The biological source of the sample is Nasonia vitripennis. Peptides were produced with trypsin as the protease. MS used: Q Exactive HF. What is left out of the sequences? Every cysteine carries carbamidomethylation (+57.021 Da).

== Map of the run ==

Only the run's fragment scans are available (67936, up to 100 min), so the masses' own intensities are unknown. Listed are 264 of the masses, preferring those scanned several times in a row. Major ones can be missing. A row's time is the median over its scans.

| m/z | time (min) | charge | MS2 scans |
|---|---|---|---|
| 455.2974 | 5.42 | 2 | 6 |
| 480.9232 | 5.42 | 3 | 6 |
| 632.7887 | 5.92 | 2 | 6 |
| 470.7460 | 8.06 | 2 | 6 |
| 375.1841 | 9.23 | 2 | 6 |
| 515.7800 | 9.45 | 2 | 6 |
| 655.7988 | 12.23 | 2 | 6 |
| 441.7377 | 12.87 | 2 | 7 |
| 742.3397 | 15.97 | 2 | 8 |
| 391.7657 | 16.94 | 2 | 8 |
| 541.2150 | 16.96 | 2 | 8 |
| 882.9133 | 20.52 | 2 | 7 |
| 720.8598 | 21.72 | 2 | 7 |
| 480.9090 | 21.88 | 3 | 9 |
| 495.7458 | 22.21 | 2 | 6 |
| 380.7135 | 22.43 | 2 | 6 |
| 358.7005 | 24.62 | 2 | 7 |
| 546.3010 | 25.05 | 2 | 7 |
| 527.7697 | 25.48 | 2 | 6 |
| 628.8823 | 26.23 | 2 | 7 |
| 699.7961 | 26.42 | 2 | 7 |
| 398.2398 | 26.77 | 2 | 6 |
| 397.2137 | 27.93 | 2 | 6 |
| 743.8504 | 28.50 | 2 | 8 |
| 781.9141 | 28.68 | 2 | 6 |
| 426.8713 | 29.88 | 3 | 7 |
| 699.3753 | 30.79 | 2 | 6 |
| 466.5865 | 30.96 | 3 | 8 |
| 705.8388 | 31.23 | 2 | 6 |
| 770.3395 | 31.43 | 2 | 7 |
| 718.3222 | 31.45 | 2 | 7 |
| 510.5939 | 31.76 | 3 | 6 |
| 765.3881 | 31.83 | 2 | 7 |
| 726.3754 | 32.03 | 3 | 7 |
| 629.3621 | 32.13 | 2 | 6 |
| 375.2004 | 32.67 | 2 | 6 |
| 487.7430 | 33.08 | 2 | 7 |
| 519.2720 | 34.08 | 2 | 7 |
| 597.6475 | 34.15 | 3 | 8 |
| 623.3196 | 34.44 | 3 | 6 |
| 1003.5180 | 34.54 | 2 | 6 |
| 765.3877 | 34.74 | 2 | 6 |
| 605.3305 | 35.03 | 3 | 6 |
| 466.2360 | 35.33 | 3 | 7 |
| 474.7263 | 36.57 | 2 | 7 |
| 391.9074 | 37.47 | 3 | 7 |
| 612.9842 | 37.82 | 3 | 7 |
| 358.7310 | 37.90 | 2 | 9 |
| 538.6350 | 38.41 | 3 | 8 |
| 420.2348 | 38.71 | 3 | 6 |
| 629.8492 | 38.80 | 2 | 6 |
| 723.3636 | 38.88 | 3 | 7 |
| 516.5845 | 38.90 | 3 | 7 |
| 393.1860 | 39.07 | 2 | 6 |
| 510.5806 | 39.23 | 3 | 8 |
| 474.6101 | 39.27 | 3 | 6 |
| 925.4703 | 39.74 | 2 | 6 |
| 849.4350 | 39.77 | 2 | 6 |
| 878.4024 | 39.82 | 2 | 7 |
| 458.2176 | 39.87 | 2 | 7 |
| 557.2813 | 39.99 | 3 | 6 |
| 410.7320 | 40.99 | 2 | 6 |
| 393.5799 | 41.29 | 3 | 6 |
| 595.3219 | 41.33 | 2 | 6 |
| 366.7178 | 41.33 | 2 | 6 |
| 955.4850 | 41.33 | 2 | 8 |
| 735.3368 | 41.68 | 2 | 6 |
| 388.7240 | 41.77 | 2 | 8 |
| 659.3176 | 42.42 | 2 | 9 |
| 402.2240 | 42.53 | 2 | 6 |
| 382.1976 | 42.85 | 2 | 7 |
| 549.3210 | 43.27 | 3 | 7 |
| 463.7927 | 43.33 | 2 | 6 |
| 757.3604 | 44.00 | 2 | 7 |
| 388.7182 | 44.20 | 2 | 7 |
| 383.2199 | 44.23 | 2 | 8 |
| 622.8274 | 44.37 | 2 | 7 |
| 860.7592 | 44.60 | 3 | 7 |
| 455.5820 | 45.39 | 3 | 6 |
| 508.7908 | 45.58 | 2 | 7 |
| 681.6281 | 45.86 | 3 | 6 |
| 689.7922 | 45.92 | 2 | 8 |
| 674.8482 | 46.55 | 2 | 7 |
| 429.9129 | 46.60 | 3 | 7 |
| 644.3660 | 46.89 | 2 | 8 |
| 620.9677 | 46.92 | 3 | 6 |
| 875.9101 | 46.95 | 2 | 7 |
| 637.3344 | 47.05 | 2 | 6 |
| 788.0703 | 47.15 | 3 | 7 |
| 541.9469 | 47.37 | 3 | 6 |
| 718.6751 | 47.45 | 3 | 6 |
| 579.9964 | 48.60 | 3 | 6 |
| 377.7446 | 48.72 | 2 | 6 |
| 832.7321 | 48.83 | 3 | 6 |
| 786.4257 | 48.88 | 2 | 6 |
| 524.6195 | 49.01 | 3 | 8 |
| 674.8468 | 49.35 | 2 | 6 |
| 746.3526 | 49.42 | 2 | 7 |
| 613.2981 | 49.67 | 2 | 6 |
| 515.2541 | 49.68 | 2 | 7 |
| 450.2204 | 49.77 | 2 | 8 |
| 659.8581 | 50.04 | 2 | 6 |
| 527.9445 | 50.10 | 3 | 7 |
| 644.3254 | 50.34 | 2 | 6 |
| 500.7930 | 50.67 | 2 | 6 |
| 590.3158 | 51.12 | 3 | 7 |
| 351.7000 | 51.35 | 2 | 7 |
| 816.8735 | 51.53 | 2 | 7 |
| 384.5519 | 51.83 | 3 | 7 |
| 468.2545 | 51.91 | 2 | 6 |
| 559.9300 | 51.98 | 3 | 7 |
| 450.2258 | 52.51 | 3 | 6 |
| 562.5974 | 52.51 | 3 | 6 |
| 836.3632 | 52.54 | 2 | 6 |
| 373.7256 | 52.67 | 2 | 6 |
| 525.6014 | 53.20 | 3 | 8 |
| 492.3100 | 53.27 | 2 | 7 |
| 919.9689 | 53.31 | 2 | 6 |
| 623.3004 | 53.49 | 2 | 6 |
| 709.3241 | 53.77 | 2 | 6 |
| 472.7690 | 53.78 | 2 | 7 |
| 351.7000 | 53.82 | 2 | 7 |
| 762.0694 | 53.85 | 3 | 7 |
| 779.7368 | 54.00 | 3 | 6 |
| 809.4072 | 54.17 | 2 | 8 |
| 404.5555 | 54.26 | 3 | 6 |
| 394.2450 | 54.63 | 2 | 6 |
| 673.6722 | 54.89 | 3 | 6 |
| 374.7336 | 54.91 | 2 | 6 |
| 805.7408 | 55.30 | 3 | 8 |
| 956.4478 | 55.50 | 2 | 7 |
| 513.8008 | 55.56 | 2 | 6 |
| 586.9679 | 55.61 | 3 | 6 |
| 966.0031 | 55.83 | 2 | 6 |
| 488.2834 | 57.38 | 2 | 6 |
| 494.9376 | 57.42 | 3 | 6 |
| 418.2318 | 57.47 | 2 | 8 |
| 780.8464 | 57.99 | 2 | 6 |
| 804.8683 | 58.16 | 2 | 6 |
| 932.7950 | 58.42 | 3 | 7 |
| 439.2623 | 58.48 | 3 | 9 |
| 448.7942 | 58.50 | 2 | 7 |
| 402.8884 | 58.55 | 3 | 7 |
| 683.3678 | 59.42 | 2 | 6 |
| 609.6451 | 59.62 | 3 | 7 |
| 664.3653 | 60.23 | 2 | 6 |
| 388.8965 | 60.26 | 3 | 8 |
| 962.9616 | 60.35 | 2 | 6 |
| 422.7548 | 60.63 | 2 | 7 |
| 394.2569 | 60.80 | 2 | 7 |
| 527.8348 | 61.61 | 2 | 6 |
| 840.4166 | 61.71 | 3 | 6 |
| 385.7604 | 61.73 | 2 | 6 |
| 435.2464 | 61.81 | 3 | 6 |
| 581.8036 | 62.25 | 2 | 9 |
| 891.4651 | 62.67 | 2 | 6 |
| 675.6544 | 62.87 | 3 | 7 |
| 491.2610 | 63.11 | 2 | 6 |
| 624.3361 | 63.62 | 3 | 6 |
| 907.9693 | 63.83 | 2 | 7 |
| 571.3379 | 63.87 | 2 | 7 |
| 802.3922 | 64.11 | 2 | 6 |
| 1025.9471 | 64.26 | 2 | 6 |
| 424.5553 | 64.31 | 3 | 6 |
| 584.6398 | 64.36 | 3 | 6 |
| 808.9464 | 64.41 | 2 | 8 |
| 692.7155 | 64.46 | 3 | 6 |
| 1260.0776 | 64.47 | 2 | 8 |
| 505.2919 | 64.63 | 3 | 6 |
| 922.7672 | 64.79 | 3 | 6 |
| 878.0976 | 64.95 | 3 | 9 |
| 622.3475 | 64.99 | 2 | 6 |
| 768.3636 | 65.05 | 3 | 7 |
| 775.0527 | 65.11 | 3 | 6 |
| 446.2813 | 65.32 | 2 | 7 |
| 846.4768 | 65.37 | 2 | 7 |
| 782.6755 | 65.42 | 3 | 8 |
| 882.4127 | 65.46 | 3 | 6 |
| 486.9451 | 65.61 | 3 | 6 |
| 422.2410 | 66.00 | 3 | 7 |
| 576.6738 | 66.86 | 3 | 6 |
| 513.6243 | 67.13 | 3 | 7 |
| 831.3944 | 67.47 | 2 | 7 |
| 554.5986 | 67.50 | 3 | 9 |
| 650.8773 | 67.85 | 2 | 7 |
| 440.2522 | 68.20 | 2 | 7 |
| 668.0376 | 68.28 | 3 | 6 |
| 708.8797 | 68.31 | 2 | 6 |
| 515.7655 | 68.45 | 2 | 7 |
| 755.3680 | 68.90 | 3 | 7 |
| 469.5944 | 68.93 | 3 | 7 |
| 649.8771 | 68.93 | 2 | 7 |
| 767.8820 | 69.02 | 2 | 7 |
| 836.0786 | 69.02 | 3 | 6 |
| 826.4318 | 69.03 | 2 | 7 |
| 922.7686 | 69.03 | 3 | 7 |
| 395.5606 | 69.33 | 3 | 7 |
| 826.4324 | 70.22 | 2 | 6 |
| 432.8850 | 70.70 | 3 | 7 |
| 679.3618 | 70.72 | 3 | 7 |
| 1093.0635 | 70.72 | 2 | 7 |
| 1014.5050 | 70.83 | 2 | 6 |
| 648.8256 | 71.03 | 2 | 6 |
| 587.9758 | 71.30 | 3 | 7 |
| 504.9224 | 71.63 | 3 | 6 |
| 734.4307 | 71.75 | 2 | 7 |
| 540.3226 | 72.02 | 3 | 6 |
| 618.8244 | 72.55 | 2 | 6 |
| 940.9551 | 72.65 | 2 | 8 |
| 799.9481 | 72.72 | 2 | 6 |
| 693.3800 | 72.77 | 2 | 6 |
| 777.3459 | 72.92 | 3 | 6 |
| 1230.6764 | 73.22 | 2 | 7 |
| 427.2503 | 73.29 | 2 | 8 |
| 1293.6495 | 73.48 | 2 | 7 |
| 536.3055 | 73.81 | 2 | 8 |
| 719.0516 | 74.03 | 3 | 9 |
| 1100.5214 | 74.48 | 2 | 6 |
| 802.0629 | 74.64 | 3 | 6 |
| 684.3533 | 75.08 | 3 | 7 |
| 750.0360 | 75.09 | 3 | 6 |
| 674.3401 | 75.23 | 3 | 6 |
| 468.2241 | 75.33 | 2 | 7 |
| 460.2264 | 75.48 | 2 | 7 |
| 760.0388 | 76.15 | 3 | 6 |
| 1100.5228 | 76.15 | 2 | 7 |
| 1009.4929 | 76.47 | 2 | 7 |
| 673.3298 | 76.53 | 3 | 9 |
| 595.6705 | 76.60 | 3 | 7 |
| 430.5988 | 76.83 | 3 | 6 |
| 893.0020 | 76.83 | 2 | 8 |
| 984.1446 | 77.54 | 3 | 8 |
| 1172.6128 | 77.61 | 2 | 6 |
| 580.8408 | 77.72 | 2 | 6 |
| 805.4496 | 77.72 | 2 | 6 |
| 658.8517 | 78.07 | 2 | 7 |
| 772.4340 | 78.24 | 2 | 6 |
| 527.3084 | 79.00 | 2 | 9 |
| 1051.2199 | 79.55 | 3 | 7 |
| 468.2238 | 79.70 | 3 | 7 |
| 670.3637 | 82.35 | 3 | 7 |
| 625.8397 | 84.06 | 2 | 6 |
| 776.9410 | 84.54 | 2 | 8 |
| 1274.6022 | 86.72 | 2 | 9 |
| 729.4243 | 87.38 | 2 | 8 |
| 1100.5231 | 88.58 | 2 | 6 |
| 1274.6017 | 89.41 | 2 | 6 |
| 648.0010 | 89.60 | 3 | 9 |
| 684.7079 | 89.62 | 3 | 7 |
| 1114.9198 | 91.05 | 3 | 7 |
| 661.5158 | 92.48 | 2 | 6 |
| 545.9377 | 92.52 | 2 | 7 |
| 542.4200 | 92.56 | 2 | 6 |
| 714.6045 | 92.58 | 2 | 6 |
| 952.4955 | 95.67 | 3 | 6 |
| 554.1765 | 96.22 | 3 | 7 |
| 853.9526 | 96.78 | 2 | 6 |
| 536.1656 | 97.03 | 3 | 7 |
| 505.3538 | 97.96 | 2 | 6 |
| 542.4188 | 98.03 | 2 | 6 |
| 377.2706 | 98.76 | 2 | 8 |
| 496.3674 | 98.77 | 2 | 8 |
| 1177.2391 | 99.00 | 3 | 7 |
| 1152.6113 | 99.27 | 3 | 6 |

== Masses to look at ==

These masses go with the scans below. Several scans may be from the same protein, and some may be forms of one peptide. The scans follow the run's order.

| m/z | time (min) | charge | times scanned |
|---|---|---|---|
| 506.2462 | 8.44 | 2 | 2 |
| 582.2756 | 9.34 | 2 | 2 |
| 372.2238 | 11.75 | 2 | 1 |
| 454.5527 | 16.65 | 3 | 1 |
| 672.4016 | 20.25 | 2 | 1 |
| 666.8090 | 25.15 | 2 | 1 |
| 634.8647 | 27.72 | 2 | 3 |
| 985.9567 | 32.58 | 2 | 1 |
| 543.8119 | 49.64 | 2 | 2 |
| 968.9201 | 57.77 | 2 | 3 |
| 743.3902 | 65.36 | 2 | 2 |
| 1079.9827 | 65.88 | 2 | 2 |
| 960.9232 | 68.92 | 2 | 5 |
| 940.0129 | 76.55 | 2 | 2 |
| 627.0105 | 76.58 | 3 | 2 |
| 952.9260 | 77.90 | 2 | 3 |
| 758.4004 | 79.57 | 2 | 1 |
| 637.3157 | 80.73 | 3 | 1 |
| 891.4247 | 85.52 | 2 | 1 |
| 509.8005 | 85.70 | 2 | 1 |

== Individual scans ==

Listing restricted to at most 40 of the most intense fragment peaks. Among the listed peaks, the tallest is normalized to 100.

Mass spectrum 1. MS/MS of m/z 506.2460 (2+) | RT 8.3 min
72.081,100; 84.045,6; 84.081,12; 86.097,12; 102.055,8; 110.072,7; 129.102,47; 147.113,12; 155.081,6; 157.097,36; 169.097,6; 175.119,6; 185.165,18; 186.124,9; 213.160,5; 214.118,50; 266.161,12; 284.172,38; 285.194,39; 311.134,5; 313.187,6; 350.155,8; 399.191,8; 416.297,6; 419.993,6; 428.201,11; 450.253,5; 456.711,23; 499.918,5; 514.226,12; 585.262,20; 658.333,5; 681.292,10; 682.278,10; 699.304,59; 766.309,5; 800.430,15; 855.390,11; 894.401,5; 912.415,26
Match: VGGVNADDHK (prob. 0.99)
Protein: Protein disulfide-isomerase A6 homolog (100113567, A0A7M7LJ81)
Fragment matches: 147.113 y1, 284.172 y2, 514.226 y4, 585.262 y5, 699.304 y6, 350.155 y6^2+, 855.390 y8, 428.201 y8^2+, 912.415 y9, 456.711 y9^2+, 157.097 b2, 214.118 b3, 313.187 b4, 266.161 y2-H2O, 681.292 y6-H2O, 682.278 y6-NH3, 894.401 y9-H2O, 129.102 a2, 186.124 a3, 285.194 a4, 72.081 Imm-V, 84.081 Imm-K-NH3, 110.072 Imm-H

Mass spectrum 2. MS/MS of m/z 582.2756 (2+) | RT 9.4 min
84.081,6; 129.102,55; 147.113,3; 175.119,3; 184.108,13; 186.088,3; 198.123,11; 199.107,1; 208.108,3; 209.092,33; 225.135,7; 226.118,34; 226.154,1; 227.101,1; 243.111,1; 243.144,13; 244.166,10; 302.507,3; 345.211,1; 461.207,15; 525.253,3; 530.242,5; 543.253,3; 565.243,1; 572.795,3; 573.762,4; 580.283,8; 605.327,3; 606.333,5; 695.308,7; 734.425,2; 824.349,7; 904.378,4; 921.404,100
Match: NKPEDYNGAR (prob. 0.99)
Protein: Protein disulfide-isomerase A6 homolog (100113567, A0A7M7LJ81)
Fragment matches: 175.119 y1, 580.283 y5, 695.308 y6, 824.349 y7, 921.404 y8, 461.207 y8^2+, 525.253 y9^2+, 243.144 b2, 904.378 y8-NH3, 225.135 b2-H2O, 226.118 b2-NH3, 573.762 precursor-NH3^2+, 199.107 int PE-CO, 209.092 int PE-H2O, 226.154 int KP, 227.101 int PE, 84.081 Imm-K-NH3

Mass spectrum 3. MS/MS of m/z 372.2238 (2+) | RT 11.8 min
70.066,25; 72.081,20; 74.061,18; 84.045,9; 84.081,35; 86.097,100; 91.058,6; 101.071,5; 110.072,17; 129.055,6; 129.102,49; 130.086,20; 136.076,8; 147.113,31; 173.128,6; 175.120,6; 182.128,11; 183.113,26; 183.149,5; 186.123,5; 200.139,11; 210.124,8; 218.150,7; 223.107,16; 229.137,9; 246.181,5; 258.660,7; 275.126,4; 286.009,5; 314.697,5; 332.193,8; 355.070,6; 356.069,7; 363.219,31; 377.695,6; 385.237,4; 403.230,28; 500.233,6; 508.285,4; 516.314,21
Match: QVIANAK (prob. 0.99)
Protein: Serine hydroxymethyltransferase (A0A7M6UVA2)
Fragment matches: 147.113 y1, 218.150 y2, 332.193 y3, 403.230 y4, 516.314 y5, 258.660 y5^2+, 129.102 y1-H2O, 130.086 y1-NH3, 210.124 b2-H2O, 508.285 b5-H2O, 101.071 a1, 200.139 a2, 363.219 precursor-H2O^2+, 72.081 Imm-V, 84.045 Imm-Q-NH3, 84.081 Imm-K-NH3, 86.097 Imm-L/I

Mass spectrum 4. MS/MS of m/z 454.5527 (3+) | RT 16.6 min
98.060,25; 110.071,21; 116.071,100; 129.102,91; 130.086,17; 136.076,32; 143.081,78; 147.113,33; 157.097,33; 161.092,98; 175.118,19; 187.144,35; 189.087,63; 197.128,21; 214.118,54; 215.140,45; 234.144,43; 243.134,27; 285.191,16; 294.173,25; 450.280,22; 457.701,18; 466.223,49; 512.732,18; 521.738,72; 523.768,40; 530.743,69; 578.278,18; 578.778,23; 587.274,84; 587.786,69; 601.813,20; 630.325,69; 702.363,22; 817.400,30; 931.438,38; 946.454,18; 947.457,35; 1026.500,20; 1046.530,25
Match: STLENDDHFRK (prob. 0.99)
Protein: Serine hydroxymethyltransferase (A0A7M6UVA2)
Fragment matches: 147.113 y1, 450.280 y3, 294.173 y4^2+, 702.363 y5, 817.400 y6, 931.438 y7, 466.223 y7^2+, 530.743 y8^2+, 189.087 b2, 129.102 y1-H2O, 130.086 y1-NH3, 521.738 y8-H2O^2+, 578.278 y9-H2O^2+, 578.778 y9-NH3^2+, 161.092 a2, 110.071 Imm-H

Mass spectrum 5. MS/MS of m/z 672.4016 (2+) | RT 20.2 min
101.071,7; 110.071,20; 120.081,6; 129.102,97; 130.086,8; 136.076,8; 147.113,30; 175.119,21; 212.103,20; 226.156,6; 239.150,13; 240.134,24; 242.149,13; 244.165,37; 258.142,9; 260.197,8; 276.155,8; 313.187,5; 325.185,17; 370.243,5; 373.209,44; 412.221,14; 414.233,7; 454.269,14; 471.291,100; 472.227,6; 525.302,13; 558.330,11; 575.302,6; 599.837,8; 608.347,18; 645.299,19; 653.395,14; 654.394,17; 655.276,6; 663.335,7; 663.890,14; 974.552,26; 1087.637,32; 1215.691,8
Match: KQISALKAEVEK (prob. 0.99)
Protein: Serine hydroxymethyltransferase (A0A7M6UVA2)
Fragment matches: 147.113 y1, 276.155 y2, 575.302 y5, 974.552 y9, 1087.637 y10, 1215.691 y11, 608.347 y11^2+, 370.243 b3, 129.102 y1-H2O, 130.086 y1-NH3, 258.142 y2-H2O, 599.837 y11-NH3^2+, 239.150 b2-H2O, 240.134 b2-NH3, 663.890 precursor-NH3^2+, 101.071 Imm-Q

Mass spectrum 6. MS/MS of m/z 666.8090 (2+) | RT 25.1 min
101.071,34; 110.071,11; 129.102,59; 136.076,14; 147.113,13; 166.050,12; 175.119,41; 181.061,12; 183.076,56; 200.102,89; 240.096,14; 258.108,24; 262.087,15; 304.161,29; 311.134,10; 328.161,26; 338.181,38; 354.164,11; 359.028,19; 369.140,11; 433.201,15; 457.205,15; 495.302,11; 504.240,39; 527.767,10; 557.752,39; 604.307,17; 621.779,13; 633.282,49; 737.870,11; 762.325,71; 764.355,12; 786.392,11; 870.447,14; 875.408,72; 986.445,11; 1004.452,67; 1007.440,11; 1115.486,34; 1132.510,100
Match: no reliable match
Some peaks fit a peptide that may have been co-isolated: AQQELEEAEER, 2+, precursor 666.31. Ions: 175.119 y1, 200.102 b2, 304.161 y2, 328.161 b3, 433.201 y3, 457.205 b4, 504.240 y4, 633.282 y5, 762.325 y6, 875.408 y7, 1004.452 y8, 1132.510 y9

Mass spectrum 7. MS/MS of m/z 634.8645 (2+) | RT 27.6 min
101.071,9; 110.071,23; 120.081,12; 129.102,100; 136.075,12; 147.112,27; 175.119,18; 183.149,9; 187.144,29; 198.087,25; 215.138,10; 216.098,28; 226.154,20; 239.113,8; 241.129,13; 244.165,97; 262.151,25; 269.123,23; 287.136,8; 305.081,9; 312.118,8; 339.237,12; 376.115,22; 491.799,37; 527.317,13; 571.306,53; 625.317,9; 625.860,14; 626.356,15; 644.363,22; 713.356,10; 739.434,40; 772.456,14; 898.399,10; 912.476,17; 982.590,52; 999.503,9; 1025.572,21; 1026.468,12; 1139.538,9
Match: GGTAPLKGTELPK (prob. 0.99)
Protein: Protein disulfide-isomerase A6 homolog (100113567, A0A7M7LJ81)
Fragment matches: 147.112 y1, 244.165 y2, 644.363 y6, 772.456 y7, 982.590 y9, 491.799 y9^2+, 527.317 y10^2+, 216.098 b3, 287.136 b4, 912.476 b10, 129.102 y1-H2O, 226.154 y2-H2O, 339.237 y3-H2O, 198.087 b3-H2O, 269.123 b4-H2O, 625.860 precursor-H2O^2+, 626.356 precursor-NH3^2+

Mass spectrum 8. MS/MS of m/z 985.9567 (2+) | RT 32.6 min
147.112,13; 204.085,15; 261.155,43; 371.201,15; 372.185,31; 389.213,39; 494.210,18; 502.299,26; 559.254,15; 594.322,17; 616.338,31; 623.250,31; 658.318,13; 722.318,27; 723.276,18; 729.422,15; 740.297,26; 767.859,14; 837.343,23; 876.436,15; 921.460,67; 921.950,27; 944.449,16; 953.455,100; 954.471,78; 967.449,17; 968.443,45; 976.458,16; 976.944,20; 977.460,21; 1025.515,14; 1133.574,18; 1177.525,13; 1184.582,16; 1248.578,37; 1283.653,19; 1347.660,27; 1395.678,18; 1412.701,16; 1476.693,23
Match: unidentified
Some peaks fit a peptide that may have been co-isolated: M[Oxidation]SMKEVDEQM[Oxidation]LNIQNK, 2+, precursor 985.46. Ions: 147.112 y1, 261.155 y2, 389.213 y3, 494.210 b4, 502.299 y4, 616.338 y5, 623.250 b5, 722.318 b6, 729.422 y6, 837.343 b7, 1347.660 y11, 1476.693 y12

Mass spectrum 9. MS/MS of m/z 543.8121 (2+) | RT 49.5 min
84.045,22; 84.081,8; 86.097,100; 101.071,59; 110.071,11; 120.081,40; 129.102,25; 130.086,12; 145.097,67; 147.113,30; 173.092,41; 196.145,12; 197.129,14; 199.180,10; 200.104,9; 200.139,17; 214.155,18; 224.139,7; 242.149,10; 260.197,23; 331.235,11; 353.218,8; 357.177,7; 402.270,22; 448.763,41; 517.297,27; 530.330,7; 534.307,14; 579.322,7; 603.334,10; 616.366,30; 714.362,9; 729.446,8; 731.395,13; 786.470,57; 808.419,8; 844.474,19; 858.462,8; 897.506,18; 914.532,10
Match: TAQGLVDAALK (prob. 0.99)
Protein: Protein disulfide-isomerase A6 homolog (100113567, A0A7M7LJ81)
Fragment matches: 147.113 y1, 260.197 y2, 331.235 y3, 402.270 y4, 517.297 y5, 616.366 y6, 729.446 y7, 786.470 y8, 914.532 y9, 173.092 b2, 129.102 y1-H2O, 130.086 y1-NH3, 897.506 y9-NH3, 448.763 y9-H2O^2+, 145.097 a2, 200.104 int AQ, 357.177 int VDAA, 84.045 Imm-Q-NH3, 84.081 Imm-K-NH3, 86.097 Imm-L/I, 101.071 Imm-Q

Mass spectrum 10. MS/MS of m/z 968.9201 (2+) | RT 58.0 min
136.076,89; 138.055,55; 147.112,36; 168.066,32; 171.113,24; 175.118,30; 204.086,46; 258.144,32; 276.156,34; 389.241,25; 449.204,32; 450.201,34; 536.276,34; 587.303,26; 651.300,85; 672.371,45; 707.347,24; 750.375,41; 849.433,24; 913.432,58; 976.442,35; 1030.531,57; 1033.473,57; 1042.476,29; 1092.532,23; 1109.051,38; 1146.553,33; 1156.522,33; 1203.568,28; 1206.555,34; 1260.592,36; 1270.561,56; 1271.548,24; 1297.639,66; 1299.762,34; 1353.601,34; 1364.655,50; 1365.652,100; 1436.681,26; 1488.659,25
Match: LGYDAM[Oxidation]NNEYVDM[Oxidation]IEK (prob. 0.99)
Protein: Heat shock protein 60 (100114031, A0A7M7G1E7)
Fragment matches: 147.112 y1, 276.156 y2, 389.241 y3, 536.276 y4, 651.300 y5, 750.375 y6, 913.432 y7, 1042.476 y8, 1156.522 y9, 1270.561 y10, 171.113 b2, 449.204 b4, 258.144 y2-H2O, 587.303 y5-CH4SO, 849.433 y7-CH4SO, 1353.601 y11-CH4SO, 136.076 Imm-Y

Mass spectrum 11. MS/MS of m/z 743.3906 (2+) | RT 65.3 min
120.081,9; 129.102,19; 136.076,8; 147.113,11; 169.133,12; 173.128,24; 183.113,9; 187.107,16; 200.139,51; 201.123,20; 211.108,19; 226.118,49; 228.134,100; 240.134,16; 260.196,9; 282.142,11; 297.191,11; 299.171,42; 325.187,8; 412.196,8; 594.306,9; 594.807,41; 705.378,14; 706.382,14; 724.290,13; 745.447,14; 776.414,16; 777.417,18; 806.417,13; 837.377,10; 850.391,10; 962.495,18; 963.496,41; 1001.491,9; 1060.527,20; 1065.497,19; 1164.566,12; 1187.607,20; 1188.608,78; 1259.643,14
Match: NLAPQWASAASELK (prob. 0.99)
Protein: Protein disulfide-isomerase A6 homolog (100113567, A0A7M7LJ81)
Fragment matches: 147.113 y1, 260.196 y2, 705.378 y7, 776.414 y8, 962.495 y9, 1187.607 y11, 594.306 y11^2+, 228.134 b2, 299.171 b3, 129.102 y1-H2O, 211.108 b2-NH3, 282.142 b3-NH3, 200.139 a2, 412.196 int PQW

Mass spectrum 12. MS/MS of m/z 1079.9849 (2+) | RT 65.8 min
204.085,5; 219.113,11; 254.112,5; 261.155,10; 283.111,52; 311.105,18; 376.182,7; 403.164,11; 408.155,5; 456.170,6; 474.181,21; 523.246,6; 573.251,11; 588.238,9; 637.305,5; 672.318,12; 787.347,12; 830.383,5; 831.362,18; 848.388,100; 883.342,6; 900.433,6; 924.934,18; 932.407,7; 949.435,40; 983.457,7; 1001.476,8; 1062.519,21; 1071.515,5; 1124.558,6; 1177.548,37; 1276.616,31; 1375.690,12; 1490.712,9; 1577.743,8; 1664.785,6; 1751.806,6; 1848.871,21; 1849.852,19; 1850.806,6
Match: M[Oxidation]YPSSSDVVDLTPNNFDNK (prob. 0.99)
Protein: Protein disulfide-isomerase A6 homolog (100113567, A0A7M7LJ81)
Fragment matches: 261.155 y2, 376.182 y3, 523.246 y4, 848.388 y7, 949.435 y8, 1062.519 y9, 1177.548 y10, 1276.616 y11, 1375.690 y12, 1490.712 y13, 1577.743 y14, 1664.785 y15, 1751.806 y16, 1848.871 y17, 924.934 y17^2+, 311.105 b2, 408.155 b3, 883.342 b8, 830.383 y7-H2O, 831.362 y7-NH3, 932.407 y8-NH3, 283.111 a2, 474.181 int PSSSD, 573.251 int PSSSDV, 588.238 int PNNFD

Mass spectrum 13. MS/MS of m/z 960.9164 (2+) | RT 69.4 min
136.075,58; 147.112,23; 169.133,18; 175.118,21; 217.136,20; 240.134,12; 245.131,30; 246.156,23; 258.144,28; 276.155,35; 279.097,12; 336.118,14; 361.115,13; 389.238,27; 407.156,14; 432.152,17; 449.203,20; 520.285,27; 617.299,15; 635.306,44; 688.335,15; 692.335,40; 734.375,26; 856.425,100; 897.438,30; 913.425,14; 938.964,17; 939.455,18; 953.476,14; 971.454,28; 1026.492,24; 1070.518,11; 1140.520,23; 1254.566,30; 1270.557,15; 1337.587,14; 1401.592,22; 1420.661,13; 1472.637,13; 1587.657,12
Relative to scan 10, this peptide measures about 16.01 Da lighter. The peaks in common include that scan's b4, y1, y2 and y3. Moved by the same mass: that scan's y5 to 635.306, y6 to 734.375, y7 to 897.438, y8 to 1026.492, y9 to 1140.520.
Match: LGYDAM[Oxidation]NNEYVDMIEK (prob. 0.90)
Protein: Heat shock protein 60 (100114031, A0A7M7G1E7)
Fragment matches: 147.112 y1, 276.155 y2, 389.238 y3, 520.285 y4, 635.306 y5, 734.375 y6, 897.438 y7, 1026.492 y8, 1140.520 y9, 1254.566 y10, 1401.592 y11, 1472.637 y12, 1587.657 y13, 449.203 b4, 258.144 y2-H2O, 617.299 y5-H2O, 279.097 int YD, 336.118 int GYD, 407.156 int NEY, 136.075 Imm-Y
Likely interfering peptide: LMVSLCCANRDESFEVDPAAAANDAR, 3+, precursor 961.43. Ions: 175.118 y1, 245.131 b2, 246.156 y2, 688.335 y7, 856.425 y9, 971.454 y10, 1070.518 y11

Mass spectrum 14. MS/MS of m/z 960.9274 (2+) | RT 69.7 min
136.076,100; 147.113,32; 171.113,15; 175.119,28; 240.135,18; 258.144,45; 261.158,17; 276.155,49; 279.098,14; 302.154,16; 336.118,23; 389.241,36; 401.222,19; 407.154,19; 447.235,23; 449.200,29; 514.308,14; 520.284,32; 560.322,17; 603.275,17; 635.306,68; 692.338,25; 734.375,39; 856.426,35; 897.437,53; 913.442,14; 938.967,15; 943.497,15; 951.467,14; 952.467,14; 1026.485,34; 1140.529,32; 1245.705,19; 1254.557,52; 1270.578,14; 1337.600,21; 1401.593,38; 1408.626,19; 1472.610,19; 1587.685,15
The same precursor as scan 13 and at about the same time. The peaks in common include scan 13's y6, y7, y8, y9, y10, y11, y12 and y13.
Match: LGYDAM[Oxidation]NNEYVDMIEK (prob. 0.90)
Protein: Heat shock protein 60 (100114031, A0A7M7G1E7)
Fragment matches: 147.113 y1, 276.155 y2, 389.241 y3, 520.284 y4, 635.306 y5, 734.375 y6, 897.437 y7, 1026.485 y8, 1140.529 y9, 1254.557 y10, 1401.593 y11, 1472.610 y12, 1587.685 y13, 171.113 b2, 449.200 b4, 258.144 y2-H2O, 1337.600 y11-CH4SO, 603.275 b6-CH4SO, 279.098 int YD, 336.118 int GYD, 407.154 int NEY, 136.076 Imm-Y

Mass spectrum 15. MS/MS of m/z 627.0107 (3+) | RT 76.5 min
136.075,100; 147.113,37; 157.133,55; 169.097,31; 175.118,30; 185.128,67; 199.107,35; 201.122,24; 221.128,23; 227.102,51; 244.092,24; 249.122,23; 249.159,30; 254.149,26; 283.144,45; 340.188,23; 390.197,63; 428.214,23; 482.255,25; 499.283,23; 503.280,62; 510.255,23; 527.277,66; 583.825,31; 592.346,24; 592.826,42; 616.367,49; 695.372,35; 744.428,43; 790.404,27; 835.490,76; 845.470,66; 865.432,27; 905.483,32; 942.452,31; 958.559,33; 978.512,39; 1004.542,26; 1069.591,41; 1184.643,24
Match: LAENVPAPELTQIINEK (prob. 0.99)
Protein: Protein disulfide-isomerase A6 homolog (100113567, A0A7M7LJ81)
Fragment matches: 147.113 y1, 390.197 y3, 503.280 y4, 616.367 y5, 744.428 y6, 845.470 y7, 958.559 y8, 1184.643 y10, 592.826 y10^2+, 185.128 b2, 428.214 b4, 527.277 b5, 695.372 b7, 1069.591 y9-H2O, 583.825 y10-H2O^2+, 510.255 b5-NH3, 157.133 a2, 499.283 a5, 169.097 int PA, 199.107 int PE-CO, 227.102 int PE, 244.092 int EN, 340.188 int PEL

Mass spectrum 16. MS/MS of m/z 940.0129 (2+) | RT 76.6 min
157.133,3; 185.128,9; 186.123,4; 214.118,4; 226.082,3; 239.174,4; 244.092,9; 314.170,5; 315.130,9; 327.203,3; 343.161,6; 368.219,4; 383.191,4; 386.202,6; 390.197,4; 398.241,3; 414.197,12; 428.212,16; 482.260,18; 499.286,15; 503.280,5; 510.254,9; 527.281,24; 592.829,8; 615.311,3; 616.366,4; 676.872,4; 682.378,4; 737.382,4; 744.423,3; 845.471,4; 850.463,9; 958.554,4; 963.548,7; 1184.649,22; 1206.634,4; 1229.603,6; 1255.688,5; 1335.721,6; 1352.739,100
The same neutral mass as scan 15, in a different charge state and at about the same time. The peaks in common include that scan's y3, y4, y5, y6, y7, y8, y10 and y10^2+.
Match: LAENVPAPELTQIINEK (prob. 0.99)
Protein: Protein disulfide-isomerase A6 homolog (100113567, A0A7M7LJ81)
Fragment matches: 390.197 y3, 503.280 y4, 616.366 y5, 744.423 y6, 845.471 y7, 958.554 y8, 1184.649 y10, 592.829 y10^2+, 1255.688 y11, 1352.739 y12, 676.872 y12^2+, 185.128 b2, 314.170 b3, 428.212 b4, 527.281 b5, 1335.721 y12-NH3, 510.254 b5-NH3, 157.133 a2, 499.286 a5, 186.123 int NV-CO, 214.118 int NV, 226.082 int EN-H2O, 244.092 int EN, 315.130 int AEN, 343.161 int ENV, 414.197 int AENV, 682.378 int PELTQI

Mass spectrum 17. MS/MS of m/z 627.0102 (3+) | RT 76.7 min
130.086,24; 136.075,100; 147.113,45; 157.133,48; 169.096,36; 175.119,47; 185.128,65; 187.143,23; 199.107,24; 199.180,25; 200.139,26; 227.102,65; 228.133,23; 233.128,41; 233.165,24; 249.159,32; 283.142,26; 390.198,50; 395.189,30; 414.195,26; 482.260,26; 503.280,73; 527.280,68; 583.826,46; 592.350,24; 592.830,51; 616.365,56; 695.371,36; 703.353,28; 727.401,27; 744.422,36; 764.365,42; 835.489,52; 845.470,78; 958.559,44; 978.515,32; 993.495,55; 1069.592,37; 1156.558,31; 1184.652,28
Same precursor as scan 15 and at about the same time. Recurring here: that scan's y3, y4, y5, y6, y7, y8, y10 and y10^2+.
Match: LAENVPAPELTQIINEK (prob. 0.99)
Protein: Protein disulfide-isomerase A6 homolog (100113567, A0A7M7LJ81)
Fragment matches: 147.113 y1, 390.198 y3, 503.280 y4, 616.365 y5, 744.422 y6, 845.470 y7, 958.559 y8, 1184.652 y10, 592.830 y10^2+, 185.128 b2, 527.280 b5, 695.371 b7, 130.086 y1-NH3, 727.401 y6-NH3, 1069.592 y9-H2O, 583.826 y10-H2O^2+, 157.133 a2, 169.096 int PA, 199.107 int PE-CO, 200.139 int IN-CO, 227.102 int PE, 228.133 int IN, 395.189 int PAPE, 414.195 int AENV

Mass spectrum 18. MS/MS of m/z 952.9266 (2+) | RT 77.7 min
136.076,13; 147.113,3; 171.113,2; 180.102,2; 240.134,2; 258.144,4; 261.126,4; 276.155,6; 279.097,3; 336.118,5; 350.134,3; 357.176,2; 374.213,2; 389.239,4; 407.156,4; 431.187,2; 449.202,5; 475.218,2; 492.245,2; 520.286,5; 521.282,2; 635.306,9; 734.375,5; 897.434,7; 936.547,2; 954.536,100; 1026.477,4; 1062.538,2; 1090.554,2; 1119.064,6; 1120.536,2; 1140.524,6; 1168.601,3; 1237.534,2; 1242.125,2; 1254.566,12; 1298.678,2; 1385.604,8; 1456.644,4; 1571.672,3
Compared with scan 13, the neutral mass is about 15.98 Da lighter. Recurring here: that scan's y2, y3, y5, y6, y7, y8, y9 and y10. Shifted by that mass: scan 13's y11 to 1385.604, y12 to 1456.644, y13 to 1571.672.
Match: LGYDAMNNEYVDMIEK (prob. 0.99)
Protein: Heat shock protein 60 (100114031, A0A7M7G1E7)
Fragment matches: 147.113 y1, 276.155 y2, 389.239 y3, 635.306 y5, 734.375 y6, 897.434 y7, 1026.477 y8, 1140.524 y9, 1254.566 y10, 1385.604 y11, 1456.644 y12, 1571.672 y13, 171.113 b2, 449.202 b4, 258.144 y2-H2O, 1237.534 y10-NH3, 431.187 b4-H2O, 279.097 int YD, 336.118 int GYD, 350.134 int YDA, 407.156 int NEY, 136.076 Imm-Y

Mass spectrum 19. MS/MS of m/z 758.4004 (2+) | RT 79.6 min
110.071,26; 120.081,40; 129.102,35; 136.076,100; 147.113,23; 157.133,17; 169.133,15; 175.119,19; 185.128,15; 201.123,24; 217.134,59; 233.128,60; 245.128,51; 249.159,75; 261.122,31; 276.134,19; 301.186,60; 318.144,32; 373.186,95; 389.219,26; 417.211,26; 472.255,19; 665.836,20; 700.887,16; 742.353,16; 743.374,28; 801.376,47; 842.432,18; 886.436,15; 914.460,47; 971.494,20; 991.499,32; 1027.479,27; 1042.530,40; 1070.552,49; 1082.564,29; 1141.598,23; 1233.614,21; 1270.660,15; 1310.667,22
Match: LAPYGVLGFAEYSK picked at isotope +1 (prob. 0.90)
Protein: Uncharacterized protein (100115223, A0A7M7TC53)
Fragment matches: 147.113 y1, 801.376 y7, 914.460 y8, 1070.552 y10, 1233.614 y11, 665.836 y12^2+, 185.128 b2, 129.102 y1-H2O, 157.133 a2, 276.134 int GFA, 318.144 int PYG, 389.219 int LGFA, 417.211 int PYGV, 120.081 Imm-F, 136.076 Imm-Y

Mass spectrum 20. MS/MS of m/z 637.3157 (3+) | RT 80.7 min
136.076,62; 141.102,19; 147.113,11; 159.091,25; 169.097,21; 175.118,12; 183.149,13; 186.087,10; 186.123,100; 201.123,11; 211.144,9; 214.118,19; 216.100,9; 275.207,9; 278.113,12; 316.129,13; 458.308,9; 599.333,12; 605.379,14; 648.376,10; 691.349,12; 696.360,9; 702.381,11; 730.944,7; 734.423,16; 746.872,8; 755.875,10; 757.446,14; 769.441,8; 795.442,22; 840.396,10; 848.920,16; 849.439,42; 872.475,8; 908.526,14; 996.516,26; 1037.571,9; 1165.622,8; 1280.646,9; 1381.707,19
Match: NVWETDQELFELMKK (prob. 0.99)
Protein: Serine hydroxymethyltransferase (A0A7M6UVA2)
Fragment matches: 147.113 y1, 275.207 y2, 648.376 y5, 795.442 y6, 908.526 y7, 1037.571 y8, 1165.622 y9, 1280.646 y10, 1381.707 y11, 691.349 y11^2+, 755.875 y12^2+, 848.920 y13^2+, 214.118 b2, 746.872 y12-H2O^2+, 840.396 y13-NH3^2+, 186.123 a2, 316.129 int WE, 159.091 Imm-W

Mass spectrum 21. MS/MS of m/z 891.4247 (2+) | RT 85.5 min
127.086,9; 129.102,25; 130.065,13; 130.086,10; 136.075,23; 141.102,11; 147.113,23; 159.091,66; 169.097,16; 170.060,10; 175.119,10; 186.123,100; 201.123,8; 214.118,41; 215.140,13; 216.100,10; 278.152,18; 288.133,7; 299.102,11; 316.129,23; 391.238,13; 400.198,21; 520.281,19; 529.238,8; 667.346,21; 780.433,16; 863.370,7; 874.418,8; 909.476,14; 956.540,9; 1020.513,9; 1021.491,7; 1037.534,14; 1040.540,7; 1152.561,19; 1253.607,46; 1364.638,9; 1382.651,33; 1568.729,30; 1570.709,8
Relative to scan 20, this peptide measures about 128.09 Da lighter. The peaks in common include scan 20's b2 and y1. Shifted by that mass: scan 20's y5 to 520.281 (y4 here), y6 to 667.346 (y5 here), y7 to 780.433 (y6 here), y8 to 909.476 (y7 here), y9 to 1037.534 (y8 here).
Match: NVWETDQELFELMK (prob. 0.99)
Protein: Serine hydroxymethyltransferase (A0A7M6UVA2)
Fragment matches: 147.113 y1, 278.152 y2, 391.238 y3, 520.281 y4, 667.346 y5, 780.433 y6, 909.476 y7, 1037.534 y8, 1152.561 y9, 1253.607 y10, 1382.651 y11, 1568.729 y12, 214.118 b2, 400.198 b3, 529.238 b4, 129.102 y1-H2O, 130.086 y1-NH3, 1020.513 y8-NH3, 1364.638 y11-H2O, 186.123 a2, 288.133 int WE-CO, 316.129 int WE, 159.091 Imm-W

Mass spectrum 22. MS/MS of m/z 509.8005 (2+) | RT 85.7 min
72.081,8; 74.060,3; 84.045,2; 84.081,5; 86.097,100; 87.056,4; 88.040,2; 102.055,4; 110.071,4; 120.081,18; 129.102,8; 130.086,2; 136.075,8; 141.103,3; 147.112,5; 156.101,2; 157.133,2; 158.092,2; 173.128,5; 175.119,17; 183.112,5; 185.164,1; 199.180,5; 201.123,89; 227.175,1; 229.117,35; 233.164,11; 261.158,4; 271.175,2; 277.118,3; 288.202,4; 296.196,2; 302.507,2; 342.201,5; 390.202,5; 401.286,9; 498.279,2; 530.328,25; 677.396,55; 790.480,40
Match: DIIFEILR (prob. 0.99)
Protein: Centromere/kinetochore protein zw10 (100122366, A0A7M7G813)
Fragment matches: 175.119 y1, 288.202 y2, 401.286 y3, 530.328 y4, 677.396 y5, 790.480 y6, 229.117 b2, 342.201 b3, 158.092 y1-NH3, 271.175 y2-NH3, 88.040 a1, 201.123 a2, 199.180 int II-CO, 227.175 int II, 233.164 int IF-CO, 261.158 int IF, 277.118 int FE, 390.202 int IFE, 84.045 Imm-E-H2O, 86.097 Imm-L/I, 102.055 Imm-E, 120.081 Imm-F

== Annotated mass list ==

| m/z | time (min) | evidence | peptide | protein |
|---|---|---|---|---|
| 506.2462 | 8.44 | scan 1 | VGGVNADDHK | Protein disulfide-isomerase A6 homolog (A0A7M7LJ81) |
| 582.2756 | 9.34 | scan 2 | NKPEDYNGAR | Protein disulfide-isomerase A6 homolog (A0A7M7LJ81) |
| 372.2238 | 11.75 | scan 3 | QVIANAK | Serine hydroxymethyltransferase (A0A7M6UVA2) |
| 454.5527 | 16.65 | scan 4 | STLENDDHFRK | Serine hydroxymethyltransferase (A0A7M6UVA2) |
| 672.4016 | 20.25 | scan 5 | KQISALKAEVEK | Serine hydroxymethyltransferase (A0A7M6UVA2) |
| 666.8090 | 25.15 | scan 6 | unassigned | - |
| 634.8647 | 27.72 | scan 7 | GGTAPLKGTELPK | Protein disulfide-isomerase A6 homolog (A0A7M7LJ81) |
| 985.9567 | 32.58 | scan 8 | unassigned | - |
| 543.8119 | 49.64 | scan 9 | TAQGLVDAALK | Protein disulfide-isomerase A6 homolog (A0A7M7LJ81) |
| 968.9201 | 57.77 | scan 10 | LGYDAM[Oxidation]NNEYVDM[Oxidation]IEK | Heat shock protein 60 (A0A7M7G1E7) |
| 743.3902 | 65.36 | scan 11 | NLAPQWASAASELK | Protein disulfide-isomerase A6 homolog (A0A7M7LJ81) |
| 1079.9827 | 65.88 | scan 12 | M[Oxidation]YPSSSDVVDLTPNNFDNK | Protein disulfide-isomerase A6 homolog (A0A7M7LJ81) |
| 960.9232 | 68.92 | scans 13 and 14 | LGYDAM[Oxidation]NNEYVDMIEK | Heat shock protein 60 (A0A7M7G1E7) |
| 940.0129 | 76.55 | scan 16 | LAENVPAPELTQIINEK | Protein disulfide-isomerase A6 homolog (A0A7M7LJ81) |
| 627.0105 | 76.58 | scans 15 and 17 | LAENVPAPELTQIINEK | Protein disulfide-isomerase A6 homolog (A0A7M7LJ81) |
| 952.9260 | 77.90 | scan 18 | LGYDAMNNEYVDMIEK | Heat shock protein 60 (A0A7M7G1E7) |
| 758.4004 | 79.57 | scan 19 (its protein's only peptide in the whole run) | LAPYGVLGFAEYSK picked at isotope +1 | Uncharacterized protein (A0A7M7TC53) (rests on one peptide) |
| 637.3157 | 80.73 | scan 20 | NVWETDQELFELMKK | Serine hydroxymethyltransferase (A0A7M6UVA2) |
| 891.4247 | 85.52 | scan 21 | NVWETDQELFELMK | Serine hydroxymethyltransferase (A0A7M6UVA2) |
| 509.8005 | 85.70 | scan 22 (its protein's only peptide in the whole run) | DIIFEILR | Centromere/kinetochore protein zw10 (A0A7M7G813) (rests on one peptide) |

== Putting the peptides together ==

- Scans 1, 2, 7, 9, 11, 12, 15, 16 and 17: 7 peptides of Protein disulfide-isomerase A6 homolog (100113567, A0A7M7LJ81). These scans cover residues 21-39, 79-88, 110-130, 194-207, 268-284 and 392-404 of its 437 residues.
- Scans 3, 4, 5, 20 and 21: 5 peptides of Serine hydroxymethyltransferase (A0A7M6UVA2). These scans cover residues 34-48, 338-344 and 456-477 of its 490 residues.